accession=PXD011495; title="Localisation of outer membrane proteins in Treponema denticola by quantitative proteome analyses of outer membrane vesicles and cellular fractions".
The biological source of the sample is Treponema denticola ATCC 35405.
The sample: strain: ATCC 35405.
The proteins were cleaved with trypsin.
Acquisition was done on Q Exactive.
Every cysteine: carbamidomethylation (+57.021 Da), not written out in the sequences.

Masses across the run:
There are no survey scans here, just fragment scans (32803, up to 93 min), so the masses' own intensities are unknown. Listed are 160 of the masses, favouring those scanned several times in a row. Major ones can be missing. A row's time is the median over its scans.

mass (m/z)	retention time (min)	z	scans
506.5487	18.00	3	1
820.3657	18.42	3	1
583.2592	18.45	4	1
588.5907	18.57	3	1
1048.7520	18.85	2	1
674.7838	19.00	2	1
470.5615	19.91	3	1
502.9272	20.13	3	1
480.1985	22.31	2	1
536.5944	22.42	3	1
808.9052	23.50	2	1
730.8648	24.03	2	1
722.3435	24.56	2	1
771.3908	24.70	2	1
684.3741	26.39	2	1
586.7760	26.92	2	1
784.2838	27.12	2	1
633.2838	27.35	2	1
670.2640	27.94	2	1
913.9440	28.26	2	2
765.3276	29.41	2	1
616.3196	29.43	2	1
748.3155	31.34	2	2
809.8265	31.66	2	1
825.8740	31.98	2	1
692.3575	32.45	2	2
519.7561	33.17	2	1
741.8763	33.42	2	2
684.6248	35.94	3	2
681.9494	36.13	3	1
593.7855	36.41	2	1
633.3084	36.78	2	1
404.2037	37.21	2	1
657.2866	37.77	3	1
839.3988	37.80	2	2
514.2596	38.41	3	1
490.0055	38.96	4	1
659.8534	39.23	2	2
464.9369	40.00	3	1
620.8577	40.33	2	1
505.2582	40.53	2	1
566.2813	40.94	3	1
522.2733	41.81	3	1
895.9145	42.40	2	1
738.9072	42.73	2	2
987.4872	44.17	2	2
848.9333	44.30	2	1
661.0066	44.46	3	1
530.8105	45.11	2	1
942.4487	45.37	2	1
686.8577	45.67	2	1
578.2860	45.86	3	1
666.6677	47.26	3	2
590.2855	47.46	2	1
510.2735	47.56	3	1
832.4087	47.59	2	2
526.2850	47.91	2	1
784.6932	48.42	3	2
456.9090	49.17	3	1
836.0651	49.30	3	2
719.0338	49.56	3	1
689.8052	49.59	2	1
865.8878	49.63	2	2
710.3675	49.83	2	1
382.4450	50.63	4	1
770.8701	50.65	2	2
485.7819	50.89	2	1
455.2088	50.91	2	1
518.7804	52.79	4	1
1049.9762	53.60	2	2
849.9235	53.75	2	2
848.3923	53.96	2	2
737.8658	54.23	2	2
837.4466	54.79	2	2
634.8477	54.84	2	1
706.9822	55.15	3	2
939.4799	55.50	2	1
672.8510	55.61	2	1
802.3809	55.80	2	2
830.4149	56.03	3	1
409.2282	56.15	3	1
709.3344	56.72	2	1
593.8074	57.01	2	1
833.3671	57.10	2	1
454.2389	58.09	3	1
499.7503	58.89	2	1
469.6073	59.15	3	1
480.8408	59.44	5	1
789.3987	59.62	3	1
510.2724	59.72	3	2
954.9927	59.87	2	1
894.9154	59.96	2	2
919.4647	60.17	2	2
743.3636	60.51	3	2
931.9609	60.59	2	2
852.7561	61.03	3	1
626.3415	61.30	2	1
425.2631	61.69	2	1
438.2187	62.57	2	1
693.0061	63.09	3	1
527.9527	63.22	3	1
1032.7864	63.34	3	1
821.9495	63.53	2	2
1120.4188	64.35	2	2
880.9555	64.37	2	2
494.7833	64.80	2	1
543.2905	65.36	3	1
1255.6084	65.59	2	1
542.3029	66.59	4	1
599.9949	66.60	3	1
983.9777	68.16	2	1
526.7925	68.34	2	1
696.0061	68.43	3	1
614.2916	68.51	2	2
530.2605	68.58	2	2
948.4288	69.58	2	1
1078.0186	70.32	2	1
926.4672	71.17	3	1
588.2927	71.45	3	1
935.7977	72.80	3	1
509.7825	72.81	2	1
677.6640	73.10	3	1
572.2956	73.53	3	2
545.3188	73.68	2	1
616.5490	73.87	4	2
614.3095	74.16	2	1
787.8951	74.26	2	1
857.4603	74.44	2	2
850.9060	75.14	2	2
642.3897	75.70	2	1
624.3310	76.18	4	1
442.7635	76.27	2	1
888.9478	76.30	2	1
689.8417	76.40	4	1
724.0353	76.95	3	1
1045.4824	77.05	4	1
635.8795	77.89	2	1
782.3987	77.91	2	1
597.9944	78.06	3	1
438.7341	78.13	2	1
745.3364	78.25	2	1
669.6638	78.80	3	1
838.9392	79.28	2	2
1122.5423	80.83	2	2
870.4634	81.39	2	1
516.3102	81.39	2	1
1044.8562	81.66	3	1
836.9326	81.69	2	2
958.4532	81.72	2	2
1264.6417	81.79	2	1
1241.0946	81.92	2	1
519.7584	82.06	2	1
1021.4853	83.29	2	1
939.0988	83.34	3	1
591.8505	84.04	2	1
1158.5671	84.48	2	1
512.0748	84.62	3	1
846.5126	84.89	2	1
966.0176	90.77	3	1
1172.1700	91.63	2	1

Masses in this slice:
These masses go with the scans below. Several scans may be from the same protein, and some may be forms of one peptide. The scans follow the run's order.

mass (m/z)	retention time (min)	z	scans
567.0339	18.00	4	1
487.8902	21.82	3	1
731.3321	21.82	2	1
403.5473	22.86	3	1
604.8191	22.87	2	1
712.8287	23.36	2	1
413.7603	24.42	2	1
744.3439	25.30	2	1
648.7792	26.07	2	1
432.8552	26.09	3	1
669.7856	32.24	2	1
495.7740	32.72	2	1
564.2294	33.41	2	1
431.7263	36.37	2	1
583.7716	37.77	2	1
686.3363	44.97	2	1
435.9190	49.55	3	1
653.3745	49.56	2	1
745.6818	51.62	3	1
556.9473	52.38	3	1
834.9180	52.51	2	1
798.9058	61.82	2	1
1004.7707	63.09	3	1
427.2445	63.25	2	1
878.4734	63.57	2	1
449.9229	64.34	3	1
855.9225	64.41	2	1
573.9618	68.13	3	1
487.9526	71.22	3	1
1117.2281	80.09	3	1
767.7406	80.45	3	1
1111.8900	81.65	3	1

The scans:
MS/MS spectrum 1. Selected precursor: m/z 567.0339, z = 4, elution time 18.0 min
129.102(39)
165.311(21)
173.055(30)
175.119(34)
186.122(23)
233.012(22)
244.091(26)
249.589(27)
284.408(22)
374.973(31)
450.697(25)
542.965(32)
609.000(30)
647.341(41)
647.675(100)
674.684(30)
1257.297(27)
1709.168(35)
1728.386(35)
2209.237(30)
Ranking: unassigned

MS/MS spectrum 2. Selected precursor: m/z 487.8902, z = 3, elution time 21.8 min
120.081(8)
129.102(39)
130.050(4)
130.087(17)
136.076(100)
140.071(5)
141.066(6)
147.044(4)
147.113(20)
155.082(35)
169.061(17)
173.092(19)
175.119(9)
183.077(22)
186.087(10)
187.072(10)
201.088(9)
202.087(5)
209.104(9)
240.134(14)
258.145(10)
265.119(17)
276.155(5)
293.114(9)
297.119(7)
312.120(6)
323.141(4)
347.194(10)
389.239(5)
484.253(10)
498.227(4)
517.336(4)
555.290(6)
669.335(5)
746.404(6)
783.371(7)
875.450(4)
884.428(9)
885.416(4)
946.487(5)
Ranking:
1. EGVYETNNAHAEK (confidence 99%)
Marked peaks:
129.102 → y1-H2O
130.087 → y1-NH3
136.076 → immonium Y
147.113 → y1
169.061 → b2-H2O
186.087 → NA internal
187.072 → b2
209.104 → AH internal
258.145 → a3
265.119 → YE-CO internal
276.155 → y2
293.114 → YE internal
347.194 → y3
484.253 → y4
498.227 → y9-H2O²⁺
555.290 → y5
669.335 → y6
783.371 → y7
884.428 → y8
Further peaks fit a co-eluting peptide: EAEANAENDKLEK [z=3] - b2 201.088, y3 389.239, y4 517.336, y6 746.404, y7 875.450, y8 946.487

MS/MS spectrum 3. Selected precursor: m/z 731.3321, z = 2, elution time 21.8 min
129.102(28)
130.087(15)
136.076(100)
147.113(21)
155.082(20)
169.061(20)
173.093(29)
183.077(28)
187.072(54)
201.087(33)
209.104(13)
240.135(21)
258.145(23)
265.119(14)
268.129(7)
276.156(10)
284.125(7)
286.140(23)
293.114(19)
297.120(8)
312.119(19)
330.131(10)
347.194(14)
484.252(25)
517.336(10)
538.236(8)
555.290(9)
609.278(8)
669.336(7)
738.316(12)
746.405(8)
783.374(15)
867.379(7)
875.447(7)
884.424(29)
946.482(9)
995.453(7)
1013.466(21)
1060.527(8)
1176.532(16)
Same neutral mass as scan 2, at another charge and at about the same time. The peaks in common include scan 2's y1, y2, y3, y4, y5, y6, y7 and y8.
Ranking:
1. EGVYETNNAHAEK (confidence 99%)
Marked peaks:
129.102 → y1-H2O
130.087 → y1-NH3
136.076 → immonium Y
147.113 → y1
169.061 → b2-H2O
173.093 → AE-CO internal
183.077 → AE-H2O internal
187.072 → b2
201.087 → AE internal
209.104 → AH internal
258.145 → a3
265.119 → YE-CO internal
268.129 → b3-H2O
276.156 → y2
286.140 → b3
293.114 → YE internal
347.194 → y3
484.252 → y4
555.290 → y5
669.336 → y6
783.374 → y7
884.424 → y8
995.453 → y9-H2O
1013.466 → y9
1176.532 → y10

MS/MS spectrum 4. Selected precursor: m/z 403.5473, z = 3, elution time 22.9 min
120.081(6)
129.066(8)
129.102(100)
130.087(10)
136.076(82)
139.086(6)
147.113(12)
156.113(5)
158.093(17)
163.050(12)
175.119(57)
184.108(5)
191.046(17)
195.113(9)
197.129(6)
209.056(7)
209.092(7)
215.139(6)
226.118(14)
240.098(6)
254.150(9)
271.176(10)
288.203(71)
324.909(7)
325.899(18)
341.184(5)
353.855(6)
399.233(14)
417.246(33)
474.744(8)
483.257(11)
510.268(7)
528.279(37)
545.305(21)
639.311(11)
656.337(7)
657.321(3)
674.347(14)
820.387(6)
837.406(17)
Ranking:
1. DKKYEQEIR (confidence 98%)
Marked peaks:
136.076 → immonium Y
158.093 → y1-NH3
175.119 → y1
226.118 → b2-H2O
271.176 → y2-NH3
288.203 → y2
399.233 → y3-H2O
417.246 → y3
474.744 → y7-NH3²⁺
483.257 → y7²⁺
528.279 → y4-NH3
545.305 → y4
656.337 → y5-H2O
657.321 → y5-NH3
674.347 → y5
820.387 → y6-NH3
837.406 → y6

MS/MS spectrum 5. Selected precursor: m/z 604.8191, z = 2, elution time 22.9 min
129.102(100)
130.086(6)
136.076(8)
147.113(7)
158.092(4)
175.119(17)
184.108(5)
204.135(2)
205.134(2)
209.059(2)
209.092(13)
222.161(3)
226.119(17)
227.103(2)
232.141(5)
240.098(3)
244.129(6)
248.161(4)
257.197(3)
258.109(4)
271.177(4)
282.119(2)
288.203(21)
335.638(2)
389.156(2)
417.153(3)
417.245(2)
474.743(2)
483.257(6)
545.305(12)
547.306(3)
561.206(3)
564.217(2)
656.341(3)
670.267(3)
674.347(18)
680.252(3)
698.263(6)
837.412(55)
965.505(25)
The same neutral mass as scan 4, at another charge and at about the same time. The peaks in common include scan 4's y1, y2, y3, y4, y5, y6 and y7²⁺.
Ranking:
1. DKKYEQEIR (confidence 99%)
Marked peaks:
136.076 → immonium Y
158.092 → y1-NH3
175.119 → y1
226.119 → b2-H2O
227.103 → b2-NH3
240.098 → EQ-H2O internal
244.129 → b2
257.197 → KK internal
258.109 → EQ internal
271.177 → y2-NH3
288.203 → y2
417.245 → y3
474.743 → y7-NH3²⁺
483.257 → y7²⁺
545.305 → y4
547.306 → y8²⁺
656.341 → y5-H2O
674.347 → y5
837.412 → y6
965.505 → y7

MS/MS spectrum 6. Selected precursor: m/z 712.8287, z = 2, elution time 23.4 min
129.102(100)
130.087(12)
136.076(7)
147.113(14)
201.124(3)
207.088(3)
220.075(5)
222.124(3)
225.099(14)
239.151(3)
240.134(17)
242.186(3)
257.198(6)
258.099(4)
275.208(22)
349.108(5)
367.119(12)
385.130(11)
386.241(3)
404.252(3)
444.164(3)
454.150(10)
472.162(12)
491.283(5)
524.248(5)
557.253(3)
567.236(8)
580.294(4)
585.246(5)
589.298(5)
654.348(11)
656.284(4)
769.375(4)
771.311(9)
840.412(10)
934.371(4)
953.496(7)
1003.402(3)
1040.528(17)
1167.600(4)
Ranking:
1. CSHSIADYSEKK (confidence 99%)
Marked peaks:
129.102 → y1-H2O
130.087 → y1-NH3
136.076 → immonium Y
147.113 → y1
201.124 → SI internal
207.088 → SH-H2O internal
220.075 → a2
225.099 → SH internal
257.198 → y2-H2O
275.208 → y2
367.119 → b3-H2O
385.130 → b3
386.241 → y3-H2O
404.252 → y3
444.164 → a4
454.150 → b4-H2O
472.162 → b4
491.283 → y4
557.253 → a5
567.236 → b5-H2O
580.294 → y10-H2O²⁺
585.246 → b5
589.298 → y10²⁺
654.348 → y5
656.284 → b6
769.375 → y6
771.311 → b7
840.412 → y7
934.371 → b8
953.496 → y8
1003.402 → b9-H2O
1040.528 → y9

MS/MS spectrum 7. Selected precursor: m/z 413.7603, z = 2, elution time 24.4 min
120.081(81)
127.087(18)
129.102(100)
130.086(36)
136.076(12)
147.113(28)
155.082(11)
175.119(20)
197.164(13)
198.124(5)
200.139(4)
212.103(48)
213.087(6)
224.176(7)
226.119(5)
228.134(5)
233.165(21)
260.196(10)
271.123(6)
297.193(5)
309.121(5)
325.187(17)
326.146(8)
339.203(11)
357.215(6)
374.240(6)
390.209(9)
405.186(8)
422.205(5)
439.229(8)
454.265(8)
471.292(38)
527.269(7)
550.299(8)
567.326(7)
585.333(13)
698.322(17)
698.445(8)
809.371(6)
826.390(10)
Ranking:
1. KLNPNIK (confidence 99%)
Marked peaks:
129.102 → y1-H2O
130.086 → y1-NH3
147.113 → y1
224.176 → b2-H2O
260.196 → y2
325.187 → LNP internal
326.146 → NPN internal
339.203 → b3-NH3
357.215 → y3-NH3
374.240 → y3
439.229 → LNPN internal
454.265 → y4-NH3
471.292 → y4
550.299 → b5-NH3
567.326 → b5
585.333 → y5

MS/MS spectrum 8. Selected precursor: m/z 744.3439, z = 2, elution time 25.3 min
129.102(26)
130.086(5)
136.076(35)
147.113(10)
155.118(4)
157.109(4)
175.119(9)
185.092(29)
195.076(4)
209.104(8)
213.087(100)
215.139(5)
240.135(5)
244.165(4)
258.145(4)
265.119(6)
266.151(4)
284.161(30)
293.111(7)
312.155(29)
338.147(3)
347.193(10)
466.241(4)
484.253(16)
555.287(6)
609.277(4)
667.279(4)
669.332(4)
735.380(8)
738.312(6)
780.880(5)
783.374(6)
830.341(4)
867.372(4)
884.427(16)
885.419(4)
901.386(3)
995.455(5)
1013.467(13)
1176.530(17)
Against scan 3, the neutral mass is about 26.02 Da heavier. Recurring here: that scan's y3, y4, y5, y6, y7, y8, y9 and y10. Shifted by that mass: scan 3's b3 to 312.155.
Ranking:
1. [Delta:H(2)C(2)]-EGVYETNNAHAEK (confidence 90%)
Marked peaks:
129.102 → y1-H2O
130.086 → y1-NH3
136.076 → immonium Y
147.113 → y1
185.092 → a2
195.076 → b2-H2O
209.104 → AH internal
213.087 → b2
258.145 → y2-H2O
265.119 → YE-CO internal
284.161 → a3
293.111 → YE internal
312.155 → b3
338.147 → HAE internal
347.193 → y3
466.241 → y4-H2O
484.253 → y4
555.287 → y5
669.332 → y6
783.374 → y7
884.427 → y8
995.455 → y9-H2O
1013.467 → y9
1176.530 → y10

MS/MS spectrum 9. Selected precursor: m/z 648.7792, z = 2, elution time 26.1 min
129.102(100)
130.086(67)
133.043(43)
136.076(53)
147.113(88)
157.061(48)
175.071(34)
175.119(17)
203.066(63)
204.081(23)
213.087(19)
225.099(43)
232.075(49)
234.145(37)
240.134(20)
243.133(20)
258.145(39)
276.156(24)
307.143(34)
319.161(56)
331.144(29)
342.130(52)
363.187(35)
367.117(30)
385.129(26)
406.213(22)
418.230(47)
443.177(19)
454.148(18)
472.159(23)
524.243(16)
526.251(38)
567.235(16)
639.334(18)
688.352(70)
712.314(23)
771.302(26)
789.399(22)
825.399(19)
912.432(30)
Compared with scan 6, the neutral mass is about 128.10 Da lighter. Recurring here: scan 6's b3, b4, b7 and y1. Shifted by that mass: that scan's y3 to 276.156 (y2 here), y4 to 363.187 (y3 here), y5 to 526.251 (y4 here), y7 to 712.314 (y6 here), y8 to 825.399 (y7 here).
Ranking:
1. CSHSIADYSEK (confidence 99%)
Marked peaks:
129.102 → y1-H2O
130.086 → y1-NH3
133.043 → a1
136.076 → immonium Y
147.113 → y1
225.099 → SH internal
258.145 → y2-H2O
276.156 → y2
363.187 → y3
367.117 → b3-H2O
385.129 → b3
454.148 → b4-H2O
472.159 → b4
526.251 → y4
567.235 → b5-H2O
712.314 → y6
771.302 → b7
825.399 → y7
912.432 → y8

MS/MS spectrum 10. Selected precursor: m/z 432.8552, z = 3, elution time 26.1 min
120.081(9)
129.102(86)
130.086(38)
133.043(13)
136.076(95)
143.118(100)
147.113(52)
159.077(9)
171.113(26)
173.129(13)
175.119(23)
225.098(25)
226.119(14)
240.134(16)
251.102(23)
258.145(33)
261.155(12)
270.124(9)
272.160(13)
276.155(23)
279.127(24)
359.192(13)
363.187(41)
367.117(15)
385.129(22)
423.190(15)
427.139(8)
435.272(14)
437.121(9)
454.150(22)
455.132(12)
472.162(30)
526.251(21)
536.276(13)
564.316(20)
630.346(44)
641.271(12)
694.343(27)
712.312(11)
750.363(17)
The same neutral mass as scan 9, in a different charge state and at about the same time. The peaks in common include scan 9's b3, b4, y1, y2, y3, y4 and y6.
Ranking:
1. CSHSIADYSEK (confidence 99%)
Marked peaks:
129.102 → y1-H2O
130.086 → y1-NH3
133.043 → a1
136.076 → immonium Y
147.113 → y1
225.098 → SH internal
251.102 → YS internal
258.145 → y2-H2O
272.160 → SIA internal
276.155 → y2
363.187 → y3
367.117 → b3-H2O
385.129 → b3
454.150 → b4-H2O
472.162 → b4
526.251 → y4
641.271 → y5
712.312 → y6

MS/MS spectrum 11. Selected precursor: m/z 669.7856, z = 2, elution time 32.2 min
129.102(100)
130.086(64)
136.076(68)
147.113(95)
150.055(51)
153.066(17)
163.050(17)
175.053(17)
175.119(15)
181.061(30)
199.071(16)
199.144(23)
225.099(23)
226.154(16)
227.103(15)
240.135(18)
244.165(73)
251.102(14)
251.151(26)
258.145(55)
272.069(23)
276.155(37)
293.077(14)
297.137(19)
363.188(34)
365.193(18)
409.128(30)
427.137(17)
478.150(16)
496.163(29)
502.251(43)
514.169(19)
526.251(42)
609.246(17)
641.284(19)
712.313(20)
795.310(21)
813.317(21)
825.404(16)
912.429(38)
Against scan 9, this peptide measures about 42.01 Da heavier. Shared peaks include scan 9's y1, y2, y3, y4, y6, y7 and y8. Shifted by that mass: that scan's b3 to 427.137, b4 to 514.169, b7 to 813.317.
Ranking:
1. [Acetyl]-CSHSIADYSEK (confidence 90%)
Marked peaks:
129.102 → y1-H2O
130.086 → y1-NH3
136.076 → immonium Y
147.113 → y1
175.053 → a1
225.099 → SH internal
251.102 → YS internal
258.145 → y2-H2O
272.069 → b2-H2O
276.155 → y2
363.188 → y3
409.128 → b3-H2O
427.137 → b3
496.163 → b4-H2O
514.169 → b4
526.251 → y4
609.246 → b5-H2O
641.284 → y5
712.313 → y6
795.310 → b7-H2O
813.317 → b7
825.404 → y7
912.429 → y8

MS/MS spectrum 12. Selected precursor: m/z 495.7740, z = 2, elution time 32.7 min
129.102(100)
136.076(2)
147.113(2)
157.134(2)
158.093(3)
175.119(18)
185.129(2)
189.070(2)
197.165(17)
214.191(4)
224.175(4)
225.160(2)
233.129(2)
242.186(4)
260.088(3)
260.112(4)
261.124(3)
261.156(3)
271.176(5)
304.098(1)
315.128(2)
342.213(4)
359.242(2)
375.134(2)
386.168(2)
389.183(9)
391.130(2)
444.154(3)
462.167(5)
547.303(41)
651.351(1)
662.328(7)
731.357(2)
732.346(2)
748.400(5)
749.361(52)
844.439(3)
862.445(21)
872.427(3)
Ranking:
1. KISDGMAIR (confidence 99%)
Marked peaks:
157.134 → AI-CO internal
158.093 → y1-NH3
175.119 → y1
185.129 → AI internal
189.070 → GM internal
214.191 → a2
224.175 → b2-H2O
225.160 → b2-NH3
242.186 → b2
260.088 → SDG internal
271.176 → y2-NH3
304.098 → DGM internal
342.213 → y3-NH3
359.242 → y3
375.134 → DGMA internal
391.130 → SDGM internal
547.303 → y5
662.328 → y6
731.357 → y7-H2O
749.361 → y7
844.439 → y8-H2O
862.445 → y8

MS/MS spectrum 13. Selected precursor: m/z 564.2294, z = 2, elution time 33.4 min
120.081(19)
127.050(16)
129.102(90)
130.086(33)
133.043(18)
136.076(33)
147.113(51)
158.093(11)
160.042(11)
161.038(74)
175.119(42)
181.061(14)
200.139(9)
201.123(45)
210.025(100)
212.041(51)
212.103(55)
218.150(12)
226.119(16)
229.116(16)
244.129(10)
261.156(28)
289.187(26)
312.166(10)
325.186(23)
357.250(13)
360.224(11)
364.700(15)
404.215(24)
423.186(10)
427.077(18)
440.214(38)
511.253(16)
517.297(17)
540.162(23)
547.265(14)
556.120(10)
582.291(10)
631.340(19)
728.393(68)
Ranking: unknown

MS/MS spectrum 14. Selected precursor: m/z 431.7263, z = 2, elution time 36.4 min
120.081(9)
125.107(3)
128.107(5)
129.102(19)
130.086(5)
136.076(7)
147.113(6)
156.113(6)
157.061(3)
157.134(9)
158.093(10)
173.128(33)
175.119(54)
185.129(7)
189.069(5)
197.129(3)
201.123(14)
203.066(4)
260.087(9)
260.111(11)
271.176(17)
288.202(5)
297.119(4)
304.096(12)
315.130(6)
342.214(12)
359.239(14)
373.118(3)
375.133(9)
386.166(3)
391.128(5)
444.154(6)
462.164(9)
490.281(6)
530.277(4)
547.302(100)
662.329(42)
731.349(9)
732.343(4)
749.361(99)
Relative to scan 12, the neutral mass is about 128.10 Da lighter. Shared peaks include that scan's y1, y3, y5, y6 and y7.
Ranking:
1. ISDGMAIR (confidence 99%)
Marked peaks:
157.134 → AI-CO internal
158.093 → y1-NH3
173.128 → a2
175.119 → y1
185.129 → AI internal
189.069 → GM internal
201.123 → b2
203.066 → SD internal
260.087 → SDG internal
271.176 → y2-NH3
288.202 → y2
304.096 → DGM internal
342.214 → y3-NH3
359.239 → y3
375.133 → DGMA internal
391.128 → SDGM internal
490.281 → y4
530.277 → y5-NH3
547.302 → y5
662.329 → y6
731.349 → y7-H2O
749.361 → y7

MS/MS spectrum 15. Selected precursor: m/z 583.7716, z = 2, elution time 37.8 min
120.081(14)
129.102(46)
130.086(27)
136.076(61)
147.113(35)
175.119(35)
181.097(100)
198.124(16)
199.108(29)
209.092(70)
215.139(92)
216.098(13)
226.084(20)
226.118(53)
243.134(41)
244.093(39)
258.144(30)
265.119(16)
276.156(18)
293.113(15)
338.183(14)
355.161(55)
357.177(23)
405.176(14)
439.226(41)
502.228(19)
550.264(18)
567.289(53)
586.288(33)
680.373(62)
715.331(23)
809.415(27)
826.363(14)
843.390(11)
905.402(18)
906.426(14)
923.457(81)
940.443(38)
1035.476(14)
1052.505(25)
Ranking:
1. EPPQEFYEK (confidence 99%)
Marked peaks:
120.081 → immonium F
129.102 → y1-H2O
130.086 → y1-NH3
136.076 → immonium Y
147.113 → y1
199.108 → a2
209.092 → b2-H2O
258.144 → y2-H2O
276.156 → y2
355.161 → PQE internal
405.176 → QEF internal
502.228 → PQEF internal
586.288 → y4
715.331 → y5
826.363 → y6-NH3
843.390 → y6
940.443 → y7

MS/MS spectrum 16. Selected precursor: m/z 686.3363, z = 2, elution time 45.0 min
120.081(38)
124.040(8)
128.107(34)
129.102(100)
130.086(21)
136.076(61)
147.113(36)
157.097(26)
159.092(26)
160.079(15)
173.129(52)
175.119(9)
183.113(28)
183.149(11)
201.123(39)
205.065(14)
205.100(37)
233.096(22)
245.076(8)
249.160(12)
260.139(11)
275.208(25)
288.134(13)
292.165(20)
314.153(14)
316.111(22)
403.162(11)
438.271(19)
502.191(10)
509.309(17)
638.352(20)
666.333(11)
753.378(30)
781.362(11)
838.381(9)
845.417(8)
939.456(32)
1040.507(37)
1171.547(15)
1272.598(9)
Ranking:
1. VTMTWDEAYKK (confidence 99%)
Marked peaks:
129.102 → y1-H2O
130.086 → y1-NH3
136.076 → immonium Y
147.113 → y1
159.092 → immonium W
173.129 → a2
183.113 → b2-H2O
201.123 → b2
205.100 → TM-CO internal
233.096 → TM internal
245.076 → DE internal
260.139 → TW-CO internal
275.208 → y2
288.134 → TW internal
292.165 → YK internal
314.153 → b3-H2O
316.111 → DEA internal
403.162 → TWD internal
438.271 → y3
502.191 → WDEA internal
509.309 → y4
638.352 → y5
753.378 → y6
939.456 → y7
1040.507 → y8
1171.547 → y9
1272.598 → y10

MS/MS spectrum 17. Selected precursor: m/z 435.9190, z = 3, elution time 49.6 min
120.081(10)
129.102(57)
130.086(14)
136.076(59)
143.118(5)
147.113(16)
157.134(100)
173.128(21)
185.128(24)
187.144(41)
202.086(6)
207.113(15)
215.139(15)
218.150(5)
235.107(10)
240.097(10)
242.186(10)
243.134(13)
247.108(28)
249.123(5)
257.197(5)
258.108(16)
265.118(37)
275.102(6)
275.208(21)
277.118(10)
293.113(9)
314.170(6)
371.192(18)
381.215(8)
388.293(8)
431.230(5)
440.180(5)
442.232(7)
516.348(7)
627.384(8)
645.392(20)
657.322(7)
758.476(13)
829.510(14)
Ranking:
1. ALEYAIEQIKK (confidence 99%)
Marked peaks:
129.102 → y1-H2O
130.086 → y1-NH3
136.076 → immonium Y
147.113 → y1
157.134 → a2
185.128 → b2
207.113 → YA-CO internal
215.139 → LE-CO internal
235.107 → YA internal
240.097 → EQ-H2O internal
242.186 → IK internal
243.134 → LE internal
257.197 → y2-H2O
258.108 → EQ internal
265.118 → EY-CO internal
275.102 → EY-H2O internal
275.208 → y2
293.113 → EY internal
314.170 → b3
371.192 → IEQ internal
388.293 → y3
442.232 → AIEQ internal
516.348 → y4
627.384 → y5-H2O
645.392 → y5
758.476 → y6
829.510 → y7

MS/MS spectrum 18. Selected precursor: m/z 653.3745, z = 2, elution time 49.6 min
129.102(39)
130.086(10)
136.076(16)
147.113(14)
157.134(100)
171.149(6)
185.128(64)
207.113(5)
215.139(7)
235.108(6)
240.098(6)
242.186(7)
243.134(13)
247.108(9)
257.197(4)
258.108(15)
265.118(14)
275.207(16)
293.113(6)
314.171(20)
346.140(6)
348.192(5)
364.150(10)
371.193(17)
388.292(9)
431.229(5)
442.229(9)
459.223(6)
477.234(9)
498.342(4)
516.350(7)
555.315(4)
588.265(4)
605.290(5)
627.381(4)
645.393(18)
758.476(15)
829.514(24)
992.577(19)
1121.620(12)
Same neutral mass as scan 17, in a different charge state and at about the same time. Shared peaks include that scan's b3, y1, y2, y3, y4, y5, y6 and y7.
Ranking:
1. ALEYAIEQIKK (confidence 99%)
Marked peaks:
129.102 → y1-H2O
130.086 → y1-NH3
136.076 → immonium Y
147.113 → y1
157.134 → a2
185.128 → b2
207.113 → YA-CO internal
215.139 → LE-CO internal
235.108 → YA internal
240.098 → EQ-H2O internal
242.186 → IK internal
243.134 → LE internal
257.197 → y2-H2O
258.108 → EQ internal
265.118 → EY-CO internal
275.207 → y2
293.113 → EY internal
314.171 → b3
346.140 → EYA-H2O internal
348.192 → YAI internal
364.150 → EYA internal
371.193 → IEQ internal
388.292 → y3
442.229 → AIEQ internal
459.223 → b4-H2O
477.234 → b4
498.342 → y4-H2O
516.350 → y4
627.381 → y5-H2O
645.393 → y5
758.476 → y6
829.514 → y7
992.577 → y8
1121.620 → y9

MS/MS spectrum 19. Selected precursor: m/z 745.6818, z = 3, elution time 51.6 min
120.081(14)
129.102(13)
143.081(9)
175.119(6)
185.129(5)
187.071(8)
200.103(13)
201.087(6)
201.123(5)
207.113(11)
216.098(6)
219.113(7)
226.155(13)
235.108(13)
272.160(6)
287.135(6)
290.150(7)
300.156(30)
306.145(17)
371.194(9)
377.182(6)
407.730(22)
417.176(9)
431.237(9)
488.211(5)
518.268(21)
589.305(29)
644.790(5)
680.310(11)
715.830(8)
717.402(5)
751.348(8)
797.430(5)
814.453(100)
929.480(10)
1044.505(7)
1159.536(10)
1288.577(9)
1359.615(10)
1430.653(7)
Ranking: none found

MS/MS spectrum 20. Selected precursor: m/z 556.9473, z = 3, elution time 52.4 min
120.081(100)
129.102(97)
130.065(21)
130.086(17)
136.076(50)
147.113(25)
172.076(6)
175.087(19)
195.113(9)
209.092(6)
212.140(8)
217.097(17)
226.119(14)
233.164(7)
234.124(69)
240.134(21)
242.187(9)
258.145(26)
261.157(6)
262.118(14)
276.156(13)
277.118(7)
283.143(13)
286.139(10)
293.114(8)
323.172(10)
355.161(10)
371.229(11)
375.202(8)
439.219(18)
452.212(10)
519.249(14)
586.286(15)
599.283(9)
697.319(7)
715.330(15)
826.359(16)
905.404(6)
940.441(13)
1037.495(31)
Compared with scan 15, the neutral mass is about 502.29 Da heavier. Shared peaks include that scan's y1, y2, y4, y5 and y7.
Ranking:
1. NFIKEPPQEFYEK (confidence 99%)
Marked peaks:
120.081 → immonium F
129.102 → y1-H2O
130.086 → y1-NH3
136.076 → immonium Y
147.113 → y1
195.113 → PP internal
226.119 → PQ internal
234.124 → a2
242.187 → IK internal
258.145 → y2-H2O
262.118 → b2
276.156 → y2
277.118 → EF internal
293.114 → YE internal
323.172 → PPQ internal
355.161 → PQE internal
371.229 → IKE internal
375.202 → b3
439.219 → y3
452.212 → EPPQ internal
519.249 → y8²⁺
586.286 → y4
599.283 → PPQEF internal
697.319 → y5-H2O
715.330 → y5
826.359 → y6-NH3
940.441 → y7
1037.495 → y8

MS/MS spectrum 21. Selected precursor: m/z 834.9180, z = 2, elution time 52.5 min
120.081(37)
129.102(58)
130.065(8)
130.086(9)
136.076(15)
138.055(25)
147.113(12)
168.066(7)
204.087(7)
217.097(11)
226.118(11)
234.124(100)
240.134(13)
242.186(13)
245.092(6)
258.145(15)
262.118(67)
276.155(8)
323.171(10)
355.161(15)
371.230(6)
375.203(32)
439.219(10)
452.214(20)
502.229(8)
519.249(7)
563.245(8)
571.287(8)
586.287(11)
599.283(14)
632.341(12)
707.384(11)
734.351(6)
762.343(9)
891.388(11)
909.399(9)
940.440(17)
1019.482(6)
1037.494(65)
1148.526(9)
The same neutral mass as scan 20, at another charge and at about the same time. The peaks in common include that scan's b3, y1, y2, y3, y4, y7, y8 and y8²⁺.
Ranking:
1. NFIKEPPQEFYEK (confidence 99%)
Marked peaks:
120.081 → immonium F
129.102 → y1-H2O
130.086 → y1-NH3
136.076 → immonium Y
147.113 → y1
226.118 → PQ internal
234.124 → a2
242.186 → IK internal
245.092 → b2-NH3
258.145 → y2-H2O
262.118 → b2
276.155 → y2
323.171 → PPQ internal
355.161 → PQE internal
371.230 → IKE internal
375.203 → b3
439.219 → y3
452.214 → EPPQ internal
502.229 → PQEF internal
519.249 → y8²⁺
586.287 → y4
599.283 → PPQEF internal
632.341 → b5
762.343 → PPQEFY internal
940.440 → y7
1019.482 → y8-H2O
1037.494 → y8
1148.526 → y9-H2O

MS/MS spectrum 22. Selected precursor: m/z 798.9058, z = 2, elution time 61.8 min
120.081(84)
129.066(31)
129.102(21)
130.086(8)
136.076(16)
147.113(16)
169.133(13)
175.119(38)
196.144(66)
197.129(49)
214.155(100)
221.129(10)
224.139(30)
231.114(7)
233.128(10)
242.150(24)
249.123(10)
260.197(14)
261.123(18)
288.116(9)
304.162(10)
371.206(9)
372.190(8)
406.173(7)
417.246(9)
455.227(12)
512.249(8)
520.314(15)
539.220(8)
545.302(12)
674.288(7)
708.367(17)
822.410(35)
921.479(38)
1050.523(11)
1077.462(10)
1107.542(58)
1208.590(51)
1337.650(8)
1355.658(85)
Ranking:
1. QIFTGEVNYQIER (confidence 99%)
Marked peaks:
120.081 → immonium F
136.076 → immonium Y
175.119 → y1
214.155 → a2
221.129 → FT-CO internal
224.139 → b2-H2O
231.114 → FT-H2O internal
242.150 → b2
249.123 → FT internal
304.162 → y2
371.206 → b3-H2O
372.190 → b3-NH3
406.173 → NYQ internal
417.246 → y3
545.302 → y4
708.367 → y5
822.410 → y6
921.479 → y7
1050.523 → y8
1107.542 → y9
1208.590 → y10
1337.650 → y11-H2O
1355.658 → y11

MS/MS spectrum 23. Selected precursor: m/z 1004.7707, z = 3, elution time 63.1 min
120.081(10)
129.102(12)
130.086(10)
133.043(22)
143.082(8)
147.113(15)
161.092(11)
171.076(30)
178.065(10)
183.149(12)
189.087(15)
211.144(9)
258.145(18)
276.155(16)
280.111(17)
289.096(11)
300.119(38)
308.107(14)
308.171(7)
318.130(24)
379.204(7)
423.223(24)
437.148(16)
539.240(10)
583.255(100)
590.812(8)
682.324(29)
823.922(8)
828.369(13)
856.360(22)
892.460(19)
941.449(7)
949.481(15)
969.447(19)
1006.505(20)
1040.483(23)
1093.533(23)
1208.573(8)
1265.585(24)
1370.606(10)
Ranking: no confident match

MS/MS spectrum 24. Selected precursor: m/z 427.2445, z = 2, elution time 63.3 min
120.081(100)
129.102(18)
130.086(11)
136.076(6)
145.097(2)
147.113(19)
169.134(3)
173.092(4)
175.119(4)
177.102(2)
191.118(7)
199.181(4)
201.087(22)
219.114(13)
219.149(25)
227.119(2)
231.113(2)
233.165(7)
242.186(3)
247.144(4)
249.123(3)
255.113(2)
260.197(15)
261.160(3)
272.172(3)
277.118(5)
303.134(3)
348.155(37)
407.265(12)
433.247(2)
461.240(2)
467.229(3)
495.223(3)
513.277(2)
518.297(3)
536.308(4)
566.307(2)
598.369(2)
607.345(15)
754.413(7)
Ranking:
1. VFAEFLK (confidence 99%)
Marked peaks:
120.081 → immonium F
129.102 → y1-H2O
130.086 → y1-NH3
147.113 → y1
173.092 → AE-CO internal
191.118 → FA-CO internal
201.087 → AE internal
219.114 → FA internal
219.149 → a2
233.165 → FL-CO internal
242.186 → y2-H2O
247.144 → b2
249.123 → EF-CO internal
260.197 → y2
261.160 → FL internal
277.118 → EF internal
348.155 → FAE internal
407.265 → y3
461.240 → AEFL internal
495.223 → FAEF internal
518.297 → y4-H2O
536.308 → y4
607.345 → y5
754.413 → y6

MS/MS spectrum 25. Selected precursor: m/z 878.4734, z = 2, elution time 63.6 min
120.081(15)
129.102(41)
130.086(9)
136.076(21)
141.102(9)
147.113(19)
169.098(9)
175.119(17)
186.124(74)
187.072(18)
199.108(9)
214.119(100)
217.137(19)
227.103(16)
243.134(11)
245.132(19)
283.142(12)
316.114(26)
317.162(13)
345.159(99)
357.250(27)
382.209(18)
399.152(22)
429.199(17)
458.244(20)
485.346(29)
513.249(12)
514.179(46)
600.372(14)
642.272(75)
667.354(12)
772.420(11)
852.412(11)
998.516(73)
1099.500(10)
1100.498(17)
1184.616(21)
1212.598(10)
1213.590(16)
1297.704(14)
Ranking:
1. NVMILSVPEGDDKPLK with an M+1 precursor (confidence 99%)
Marked peaks:
129.102 → y1-H2O
130.086 → y1-NH3
147.113 → y1
186.124 → a2
187.072 → EG internal
199.108 → PE-CO internal
214.119 → b2
217.137 → MI-CO internal
227.103 → PE internal
245.132 → MI internal
317.162 → a3
345.159 → b3
357.250 → y3
399.152 → PEGD internal
458.244 → b4
485.346 → y4
514.179 → PEGDD internal
600.372 → y5
642.272 → PEGDDK internal
772.420 → y7
998.516 → y9
1184.616 → y11
1297.704 → y12

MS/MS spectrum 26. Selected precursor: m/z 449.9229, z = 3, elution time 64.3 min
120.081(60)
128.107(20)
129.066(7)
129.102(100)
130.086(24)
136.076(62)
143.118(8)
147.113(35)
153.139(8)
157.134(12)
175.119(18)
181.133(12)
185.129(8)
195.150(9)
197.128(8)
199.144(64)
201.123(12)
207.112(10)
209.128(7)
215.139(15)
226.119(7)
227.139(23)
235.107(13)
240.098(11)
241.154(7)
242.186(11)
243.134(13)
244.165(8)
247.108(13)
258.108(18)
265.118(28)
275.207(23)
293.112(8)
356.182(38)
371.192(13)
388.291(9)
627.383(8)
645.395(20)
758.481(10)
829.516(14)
Compared with scan 17, the neutral mass is about 42.01 Da heavier. The peaks in common include scan 17's y1, y2, y3, y5, y6 and y7. Shifted by that mass: scan 17's b2 to 227.139, b3 to 356.182.
Ranking:
1. [Acetyl]-ALEYAIEQIKK (confidence 85%)
2. something unlisted (confidence 15%)
Marked peaks:
129.102 → y1-H2O
130.086 → y1-NH3
136.076 → immonium Y
147.113 → y1
157.134 → AI-CO internal
185.129 → AI internal
199.144 → a2
207.112 → YA-CO internal
209.128 → b2-H2O
215.139 → LE-CO internal
227.139 → b2
235.107 → YA internal
240.098 → EQ-H2O internal
242.186 → IK internal
243.134 → LE internal
258.108 → EQ internal
265.118 → EY-CO internal
275.207 → y2
293.112 → EY internal
356.182 → b3
371.192 → IEQ internal
388.291 → y3
627.383 → y5-H2O
645.395 → y5
758.481 → y6
829.516 → y7

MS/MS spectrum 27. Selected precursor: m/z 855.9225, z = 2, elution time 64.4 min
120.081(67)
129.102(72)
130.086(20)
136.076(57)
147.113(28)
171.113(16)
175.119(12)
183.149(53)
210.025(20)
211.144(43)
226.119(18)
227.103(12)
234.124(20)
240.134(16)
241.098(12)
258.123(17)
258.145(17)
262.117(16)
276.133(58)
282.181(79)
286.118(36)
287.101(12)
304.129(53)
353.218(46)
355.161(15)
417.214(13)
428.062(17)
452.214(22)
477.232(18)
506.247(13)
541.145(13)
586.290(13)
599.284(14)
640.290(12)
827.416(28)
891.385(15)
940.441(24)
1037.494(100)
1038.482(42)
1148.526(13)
Relative to scan 21, the neutral mass is about 42.01 Da heavier. Recurring here: that scan's y1, y4, y7 and y8. Shifted by that mass: that scan's b2 to 304.129, b3 to 417.214.
Ranking:
1. [Acetyl]-NFIKEPPQEFYEK (confidence 75%)
2. something unlisted (confidence 25%)
Marked peaks:
120.081 → immonium F
129.102 → y1-H2O
130.086 → y1-NH3
136.076 → immonium Y
147.113 → y1
226.119 → PQ internal
227.103 → EP internal
258.145 → y2-H2O
276.133 → a2
286.118 → b2-H2O
287.101 → b2-NH3
304.129 → b2
355.161 → PQE internal
417.214 → b3
452.214 → EPPQ internal
586.290 → y4
599.284 → PPQEF internal
940.441 → y7
1037.494 → y8
1148.526 → y9-H2O

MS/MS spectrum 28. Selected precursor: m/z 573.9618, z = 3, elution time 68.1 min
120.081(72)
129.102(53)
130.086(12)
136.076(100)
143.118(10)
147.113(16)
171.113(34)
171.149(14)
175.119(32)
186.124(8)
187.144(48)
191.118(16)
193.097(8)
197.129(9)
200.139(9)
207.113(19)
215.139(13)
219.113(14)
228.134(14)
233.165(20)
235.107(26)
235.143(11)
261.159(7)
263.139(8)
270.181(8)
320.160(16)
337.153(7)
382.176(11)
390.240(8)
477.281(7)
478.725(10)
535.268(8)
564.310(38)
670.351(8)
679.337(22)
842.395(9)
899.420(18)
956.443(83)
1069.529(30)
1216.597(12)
Ranking:
1. IGVYAFLGGYDSSSKR (confidence 99%)
Marked peaks:
120.081 → immonium F
136.076 → immonium Y
143.118 → a2
171.113 → b2
175.119 → y1
191.118 → AF-CO internal
207.113 → YA-CO internal
219.113 → AF internal
228.134 → LGG internal
233.165 → FL-CO internal
235.107 → YA internal
235.143 → VY-CO internal
261.159 → FL internal
263.139 → VY internal
270.181 → b3
320.160 → GVY internal
382.176 → YAF internal
477.281 → y4
478.725 → y9²⁺
535.268 → y10²⁺
564.310 → y5
679.337 → y6
842.395 → y7
899.420 → y8
956.443 → y9
1069.529 → y10
1216.597 → y11

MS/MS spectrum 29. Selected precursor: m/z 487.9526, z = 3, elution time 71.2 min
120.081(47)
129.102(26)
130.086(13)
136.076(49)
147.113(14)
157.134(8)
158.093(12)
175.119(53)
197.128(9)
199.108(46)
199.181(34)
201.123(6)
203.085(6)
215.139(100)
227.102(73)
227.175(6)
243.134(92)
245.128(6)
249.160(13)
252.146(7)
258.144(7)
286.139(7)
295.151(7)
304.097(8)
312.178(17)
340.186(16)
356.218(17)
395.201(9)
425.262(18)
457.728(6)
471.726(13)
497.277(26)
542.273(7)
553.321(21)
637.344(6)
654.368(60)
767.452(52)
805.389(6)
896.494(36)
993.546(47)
Ranking:
1. LEIIPEITQIHR (confidence 99%)
Marked peaks:
158.093 → y1-NH3
175.119 → y1
199.108 → PE-CO internal
199.181 → II-CO internal
215.139 → a2
227.102 → PE internal
227.175 → II internal
243.134 → b2
295.151 → y2-NH3
312.178 → y2
340.186 → IPE internal
356.218 → b3
425.262 → y3
497.277 → y8²⁺
553.321 → y4
637.344 → y5-NH3
654.368 → y5
767.452 → y6
896.494 → y7
993.546 → y8

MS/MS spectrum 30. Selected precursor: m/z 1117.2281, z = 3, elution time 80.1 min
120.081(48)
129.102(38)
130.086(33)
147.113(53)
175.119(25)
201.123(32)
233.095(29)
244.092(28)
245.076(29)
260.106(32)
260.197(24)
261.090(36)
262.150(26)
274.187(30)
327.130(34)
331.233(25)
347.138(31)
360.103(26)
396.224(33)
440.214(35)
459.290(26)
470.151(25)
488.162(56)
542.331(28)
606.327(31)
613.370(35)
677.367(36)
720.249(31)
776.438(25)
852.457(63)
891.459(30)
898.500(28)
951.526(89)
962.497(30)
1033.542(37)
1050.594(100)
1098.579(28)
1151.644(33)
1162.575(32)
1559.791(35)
Ranking:
1. KGINPDNIVVTMQDEDVFAVEAADVAM[Oxidation]QAIK with an M+2 precursor (confidence 98%)
Marked peaks:
120.081 → immonium F
129.102 → y1-H2O
130.086 → y1-NH3
147.113 → y1
201.123 → VT internal
233.095 → TM internal
244.092 → QD internal
245.076 → DE internal
260.106 → MQ internal
260.197 → y2
327.130 → NPD internal
331.233 → y3
347.138 → AM[Oxidation]Q internal
360.103 → DED internal
396.224 → b4-NH3
440.214 → INPD internal
459.290 → y4
488.162 → QDED internal
542.331 → y5-CH4SO
606.327 → y5
613.370 → y6-CH4SO
677.367 → y6
776.438 → y7
852.457 → b8
891.459 → y8
898.500 → y9-CH4SO
951.526 → b9
962.497 → y9
1033.542 → y10
1050.594 → b10
1098.579 → y11-CH4SO
1151.644 → b11
1162.575 → y11

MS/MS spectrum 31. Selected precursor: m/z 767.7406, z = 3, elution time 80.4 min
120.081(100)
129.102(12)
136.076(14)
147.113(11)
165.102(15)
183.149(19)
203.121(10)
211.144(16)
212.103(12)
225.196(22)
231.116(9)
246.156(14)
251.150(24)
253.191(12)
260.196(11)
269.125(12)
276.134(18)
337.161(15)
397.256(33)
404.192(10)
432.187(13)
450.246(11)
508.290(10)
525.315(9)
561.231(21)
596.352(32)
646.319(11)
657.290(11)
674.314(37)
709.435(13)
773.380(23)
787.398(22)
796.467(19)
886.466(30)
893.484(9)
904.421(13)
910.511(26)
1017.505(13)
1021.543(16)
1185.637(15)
Ranking:
1. LPNGYELVMVFQNSIAQHLK (confidence 98%)
Marked peaks:
120.081 → immonium F
129.102 → y1-H2O
136.076 → immonium Y
147.113 → y1
183.149 → a2
203.121 → VM-CO internal
211.144 → b2
212.103 → PN internal
231.116 → VM internal
251.150 → HL internal
260.196 → y2
269.125 → PNG internal
276.134 → FQ internal
337.161 → AQH internal
397.256 → y3
432.187 → PNGY internal
450.246 → IAQH internal
508.290 → y4-NH3
525.315 → y4
561.231 → PNGYE internal
596.352 → y5
646.319 → a6
657.290 → b6-NH3
674.314 → b6
709.435 → y6
787.398 → b7
796.467 → y7
886.466 → b8
893.484 → y8-NH3
910.511 → y8
1017.505 → b9
1021.543 → y9-NH3
1185.637 → y10

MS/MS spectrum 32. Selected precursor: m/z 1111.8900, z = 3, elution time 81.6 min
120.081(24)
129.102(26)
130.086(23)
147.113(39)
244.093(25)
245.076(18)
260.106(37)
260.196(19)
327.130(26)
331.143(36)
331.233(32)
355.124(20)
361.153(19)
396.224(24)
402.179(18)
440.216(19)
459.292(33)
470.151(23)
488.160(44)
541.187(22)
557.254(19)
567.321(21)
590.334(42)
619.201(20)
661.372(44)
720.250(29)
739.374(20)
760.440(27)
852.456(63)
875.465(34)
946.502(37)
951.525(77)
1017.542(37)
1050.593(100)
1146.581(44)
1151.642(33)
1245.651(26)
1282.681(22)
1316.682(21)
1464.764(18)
Ranking:
1. KGINPDNIVVTMQDEDVFAVEAADVAMQAIK with an M+2 precursor (confidence 95%)
Marked peaks:
120.081 → immonium F
129.102 → y1-H2O
130.086 → y1-NH3
147.113 → y1
244.093 → QD internal
245.076 → DE internal
260.106 → MQ internal
260.196 → y2
327.130 → NPD internal
331.143 → AMQ internal
331.233 → y3
361.153 → TMQ internal
396.224 → b4-NH3
402.179 → AMQA internal
440.216 → INPD internal
459.292 → y4
488.160 → QDED internal
567.321 → b11-H2O²⁺
590.334 → y5
661.372 → y6
739.374 → b7
760.440 → y7
852.456 → b8
875.465 → y8
946.502 → y9
951.525 → b9
1017.542 → y10
1050.593 → b10
1146.581 → y11
1151.642 → b11
1245.651 → y12
1282.681 → b12
1316.682 → y13

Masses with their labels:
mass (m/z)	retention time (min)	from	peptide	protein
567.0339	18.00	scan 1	unknown	-
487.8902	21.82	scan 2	EGVYETNNAHAEK	hypB
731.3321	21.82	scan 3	EGVYETNNAHAEK	hypB
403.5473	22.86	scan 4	DKKYEQEIR	Uncharacterized protein (Q73KD0)
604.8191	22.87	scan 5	DKKYEQEIR	Uncharacterized protein (Q73KD0)
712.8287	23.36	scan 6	CSHSIADYSEKK	Malate dehydrogenase (Q73JN6)
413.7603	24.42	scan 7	KLNPNIK	hypB
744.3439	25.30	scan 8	[Delta:H(2)C(2)]-EGVYETNNAHAEK	hypB
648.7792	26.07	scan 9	CSHSIADYSEK	Malate dehydrogenase (Q73JN6)
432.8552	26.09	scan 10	CSHSIADYSEK	Malate dehydrogenase (Q73JN6)
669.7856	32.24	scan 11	[Acetyl]-CSHSIADYSEK	Malate dehydrogenase (Q73JN6)
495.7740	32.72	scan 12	KISDGMAIR	Malate dehydrogenase (Q73JN6)
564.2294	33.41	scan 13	unknown	-
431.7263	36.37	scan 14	ISDGMAIR	Malate dehydrogenase (Q73JN6)
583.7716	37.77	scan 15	EPPQEFYEK	Malate dehydrogenase (Q73JN6)
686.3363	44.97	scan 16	VTMTWDEAYKK	Malate dehydrogenase (Q73JN6)
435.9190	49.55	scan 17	ALEYAIEQIKK	Malate dehydrogenase (Q73JN6)
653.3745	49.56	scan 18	ALEYAIEQIKK	Malate dehydrogenase (Q73JN6)
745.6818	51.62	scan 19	unknown	-
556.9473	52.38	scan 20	NFIKEPPQEFYEK	Malate dehydrogenase (Q73JN6)
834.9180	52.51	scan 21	NFIKEPPQEFYEK	Malate dehydrogenase (Q73JN6)
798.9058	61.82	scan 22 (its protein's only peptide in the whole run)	QIFTGEVNYQIER	DNA-directed RNA polymerase subunit omega (Q73RN2) (rests on one peptide)
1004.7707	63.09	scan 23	unknown	-
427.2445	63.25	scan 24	VFAEFLK	Sigma factor regulatory protein, putative (Q73Q14)
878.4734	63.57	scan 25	NVMILSVPEGDDKPLK with an M+1 precursor	hypB
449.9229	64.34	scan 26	[Acetyl]-ALEYAIEQIKK	Malate dehydrogenase (Q73JN6)
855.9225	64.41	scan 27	[Acetyl]-NFIKEPPQEFYEK (uncertain)	Malate dehydrogenase (Q73JN6), if the peptide is right
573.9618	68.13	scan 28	IGVYAFLGGYDSSSKR	Uncharacterized protein (Q73KD0)
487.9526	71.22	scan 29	LEIIPEITQIHR	Sigma factor regulatory protein, putative (Q73Q14)
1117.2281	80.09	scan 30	KGINPDNIVVTMQDEDVFAVEAADVAM[Oxidation]QAIK with an M+2 precursor	Malate dehydrogenase (Q73JN6)
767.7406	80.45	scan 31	LPNGYELVMVFQNSIAQHLK	Uncharacterized protein (Q73KD0)
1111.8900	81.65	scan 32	KGINPDNIVVTMQDEDVFAVEAADVAMQAIK with an M+2 precursor	Malate dehydrogenase (Q73JN6)

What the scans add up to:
- Scans 2, 3, 7, 8 and 25: 3 peptides of Hydrogenase accessory protein HypB (hypB, Q73KQ2). These scans cover residues 11-23, 138-153 and 188-194 of its 220 residues.
- Scans 4, 5, 28 and 31: 3 peptides of Uncharacterized protein (TDE_2288, Q73KD0). These scans cover residues 70-78, 99-118 and 127-142 of its 160 residues.
- Scans 6, 9, 10, 11, 12, 14, 15, 16, 17, 18, 20, 21, 26, 30 and 32: 9 peptides of Malate dehydrogenase (TDE_2446, Q73JN6). These scans cover residues 380-430, 436-446 and 465-488 of its 491 residues. Scan 27 may belong here too.
- Scans 24 and 29: 2 peptides of Sigma factor regulatory protein, putative (TDE_0630, Q73Q14). These scans cover residues 51-62 and 100-106 of its 483 residues.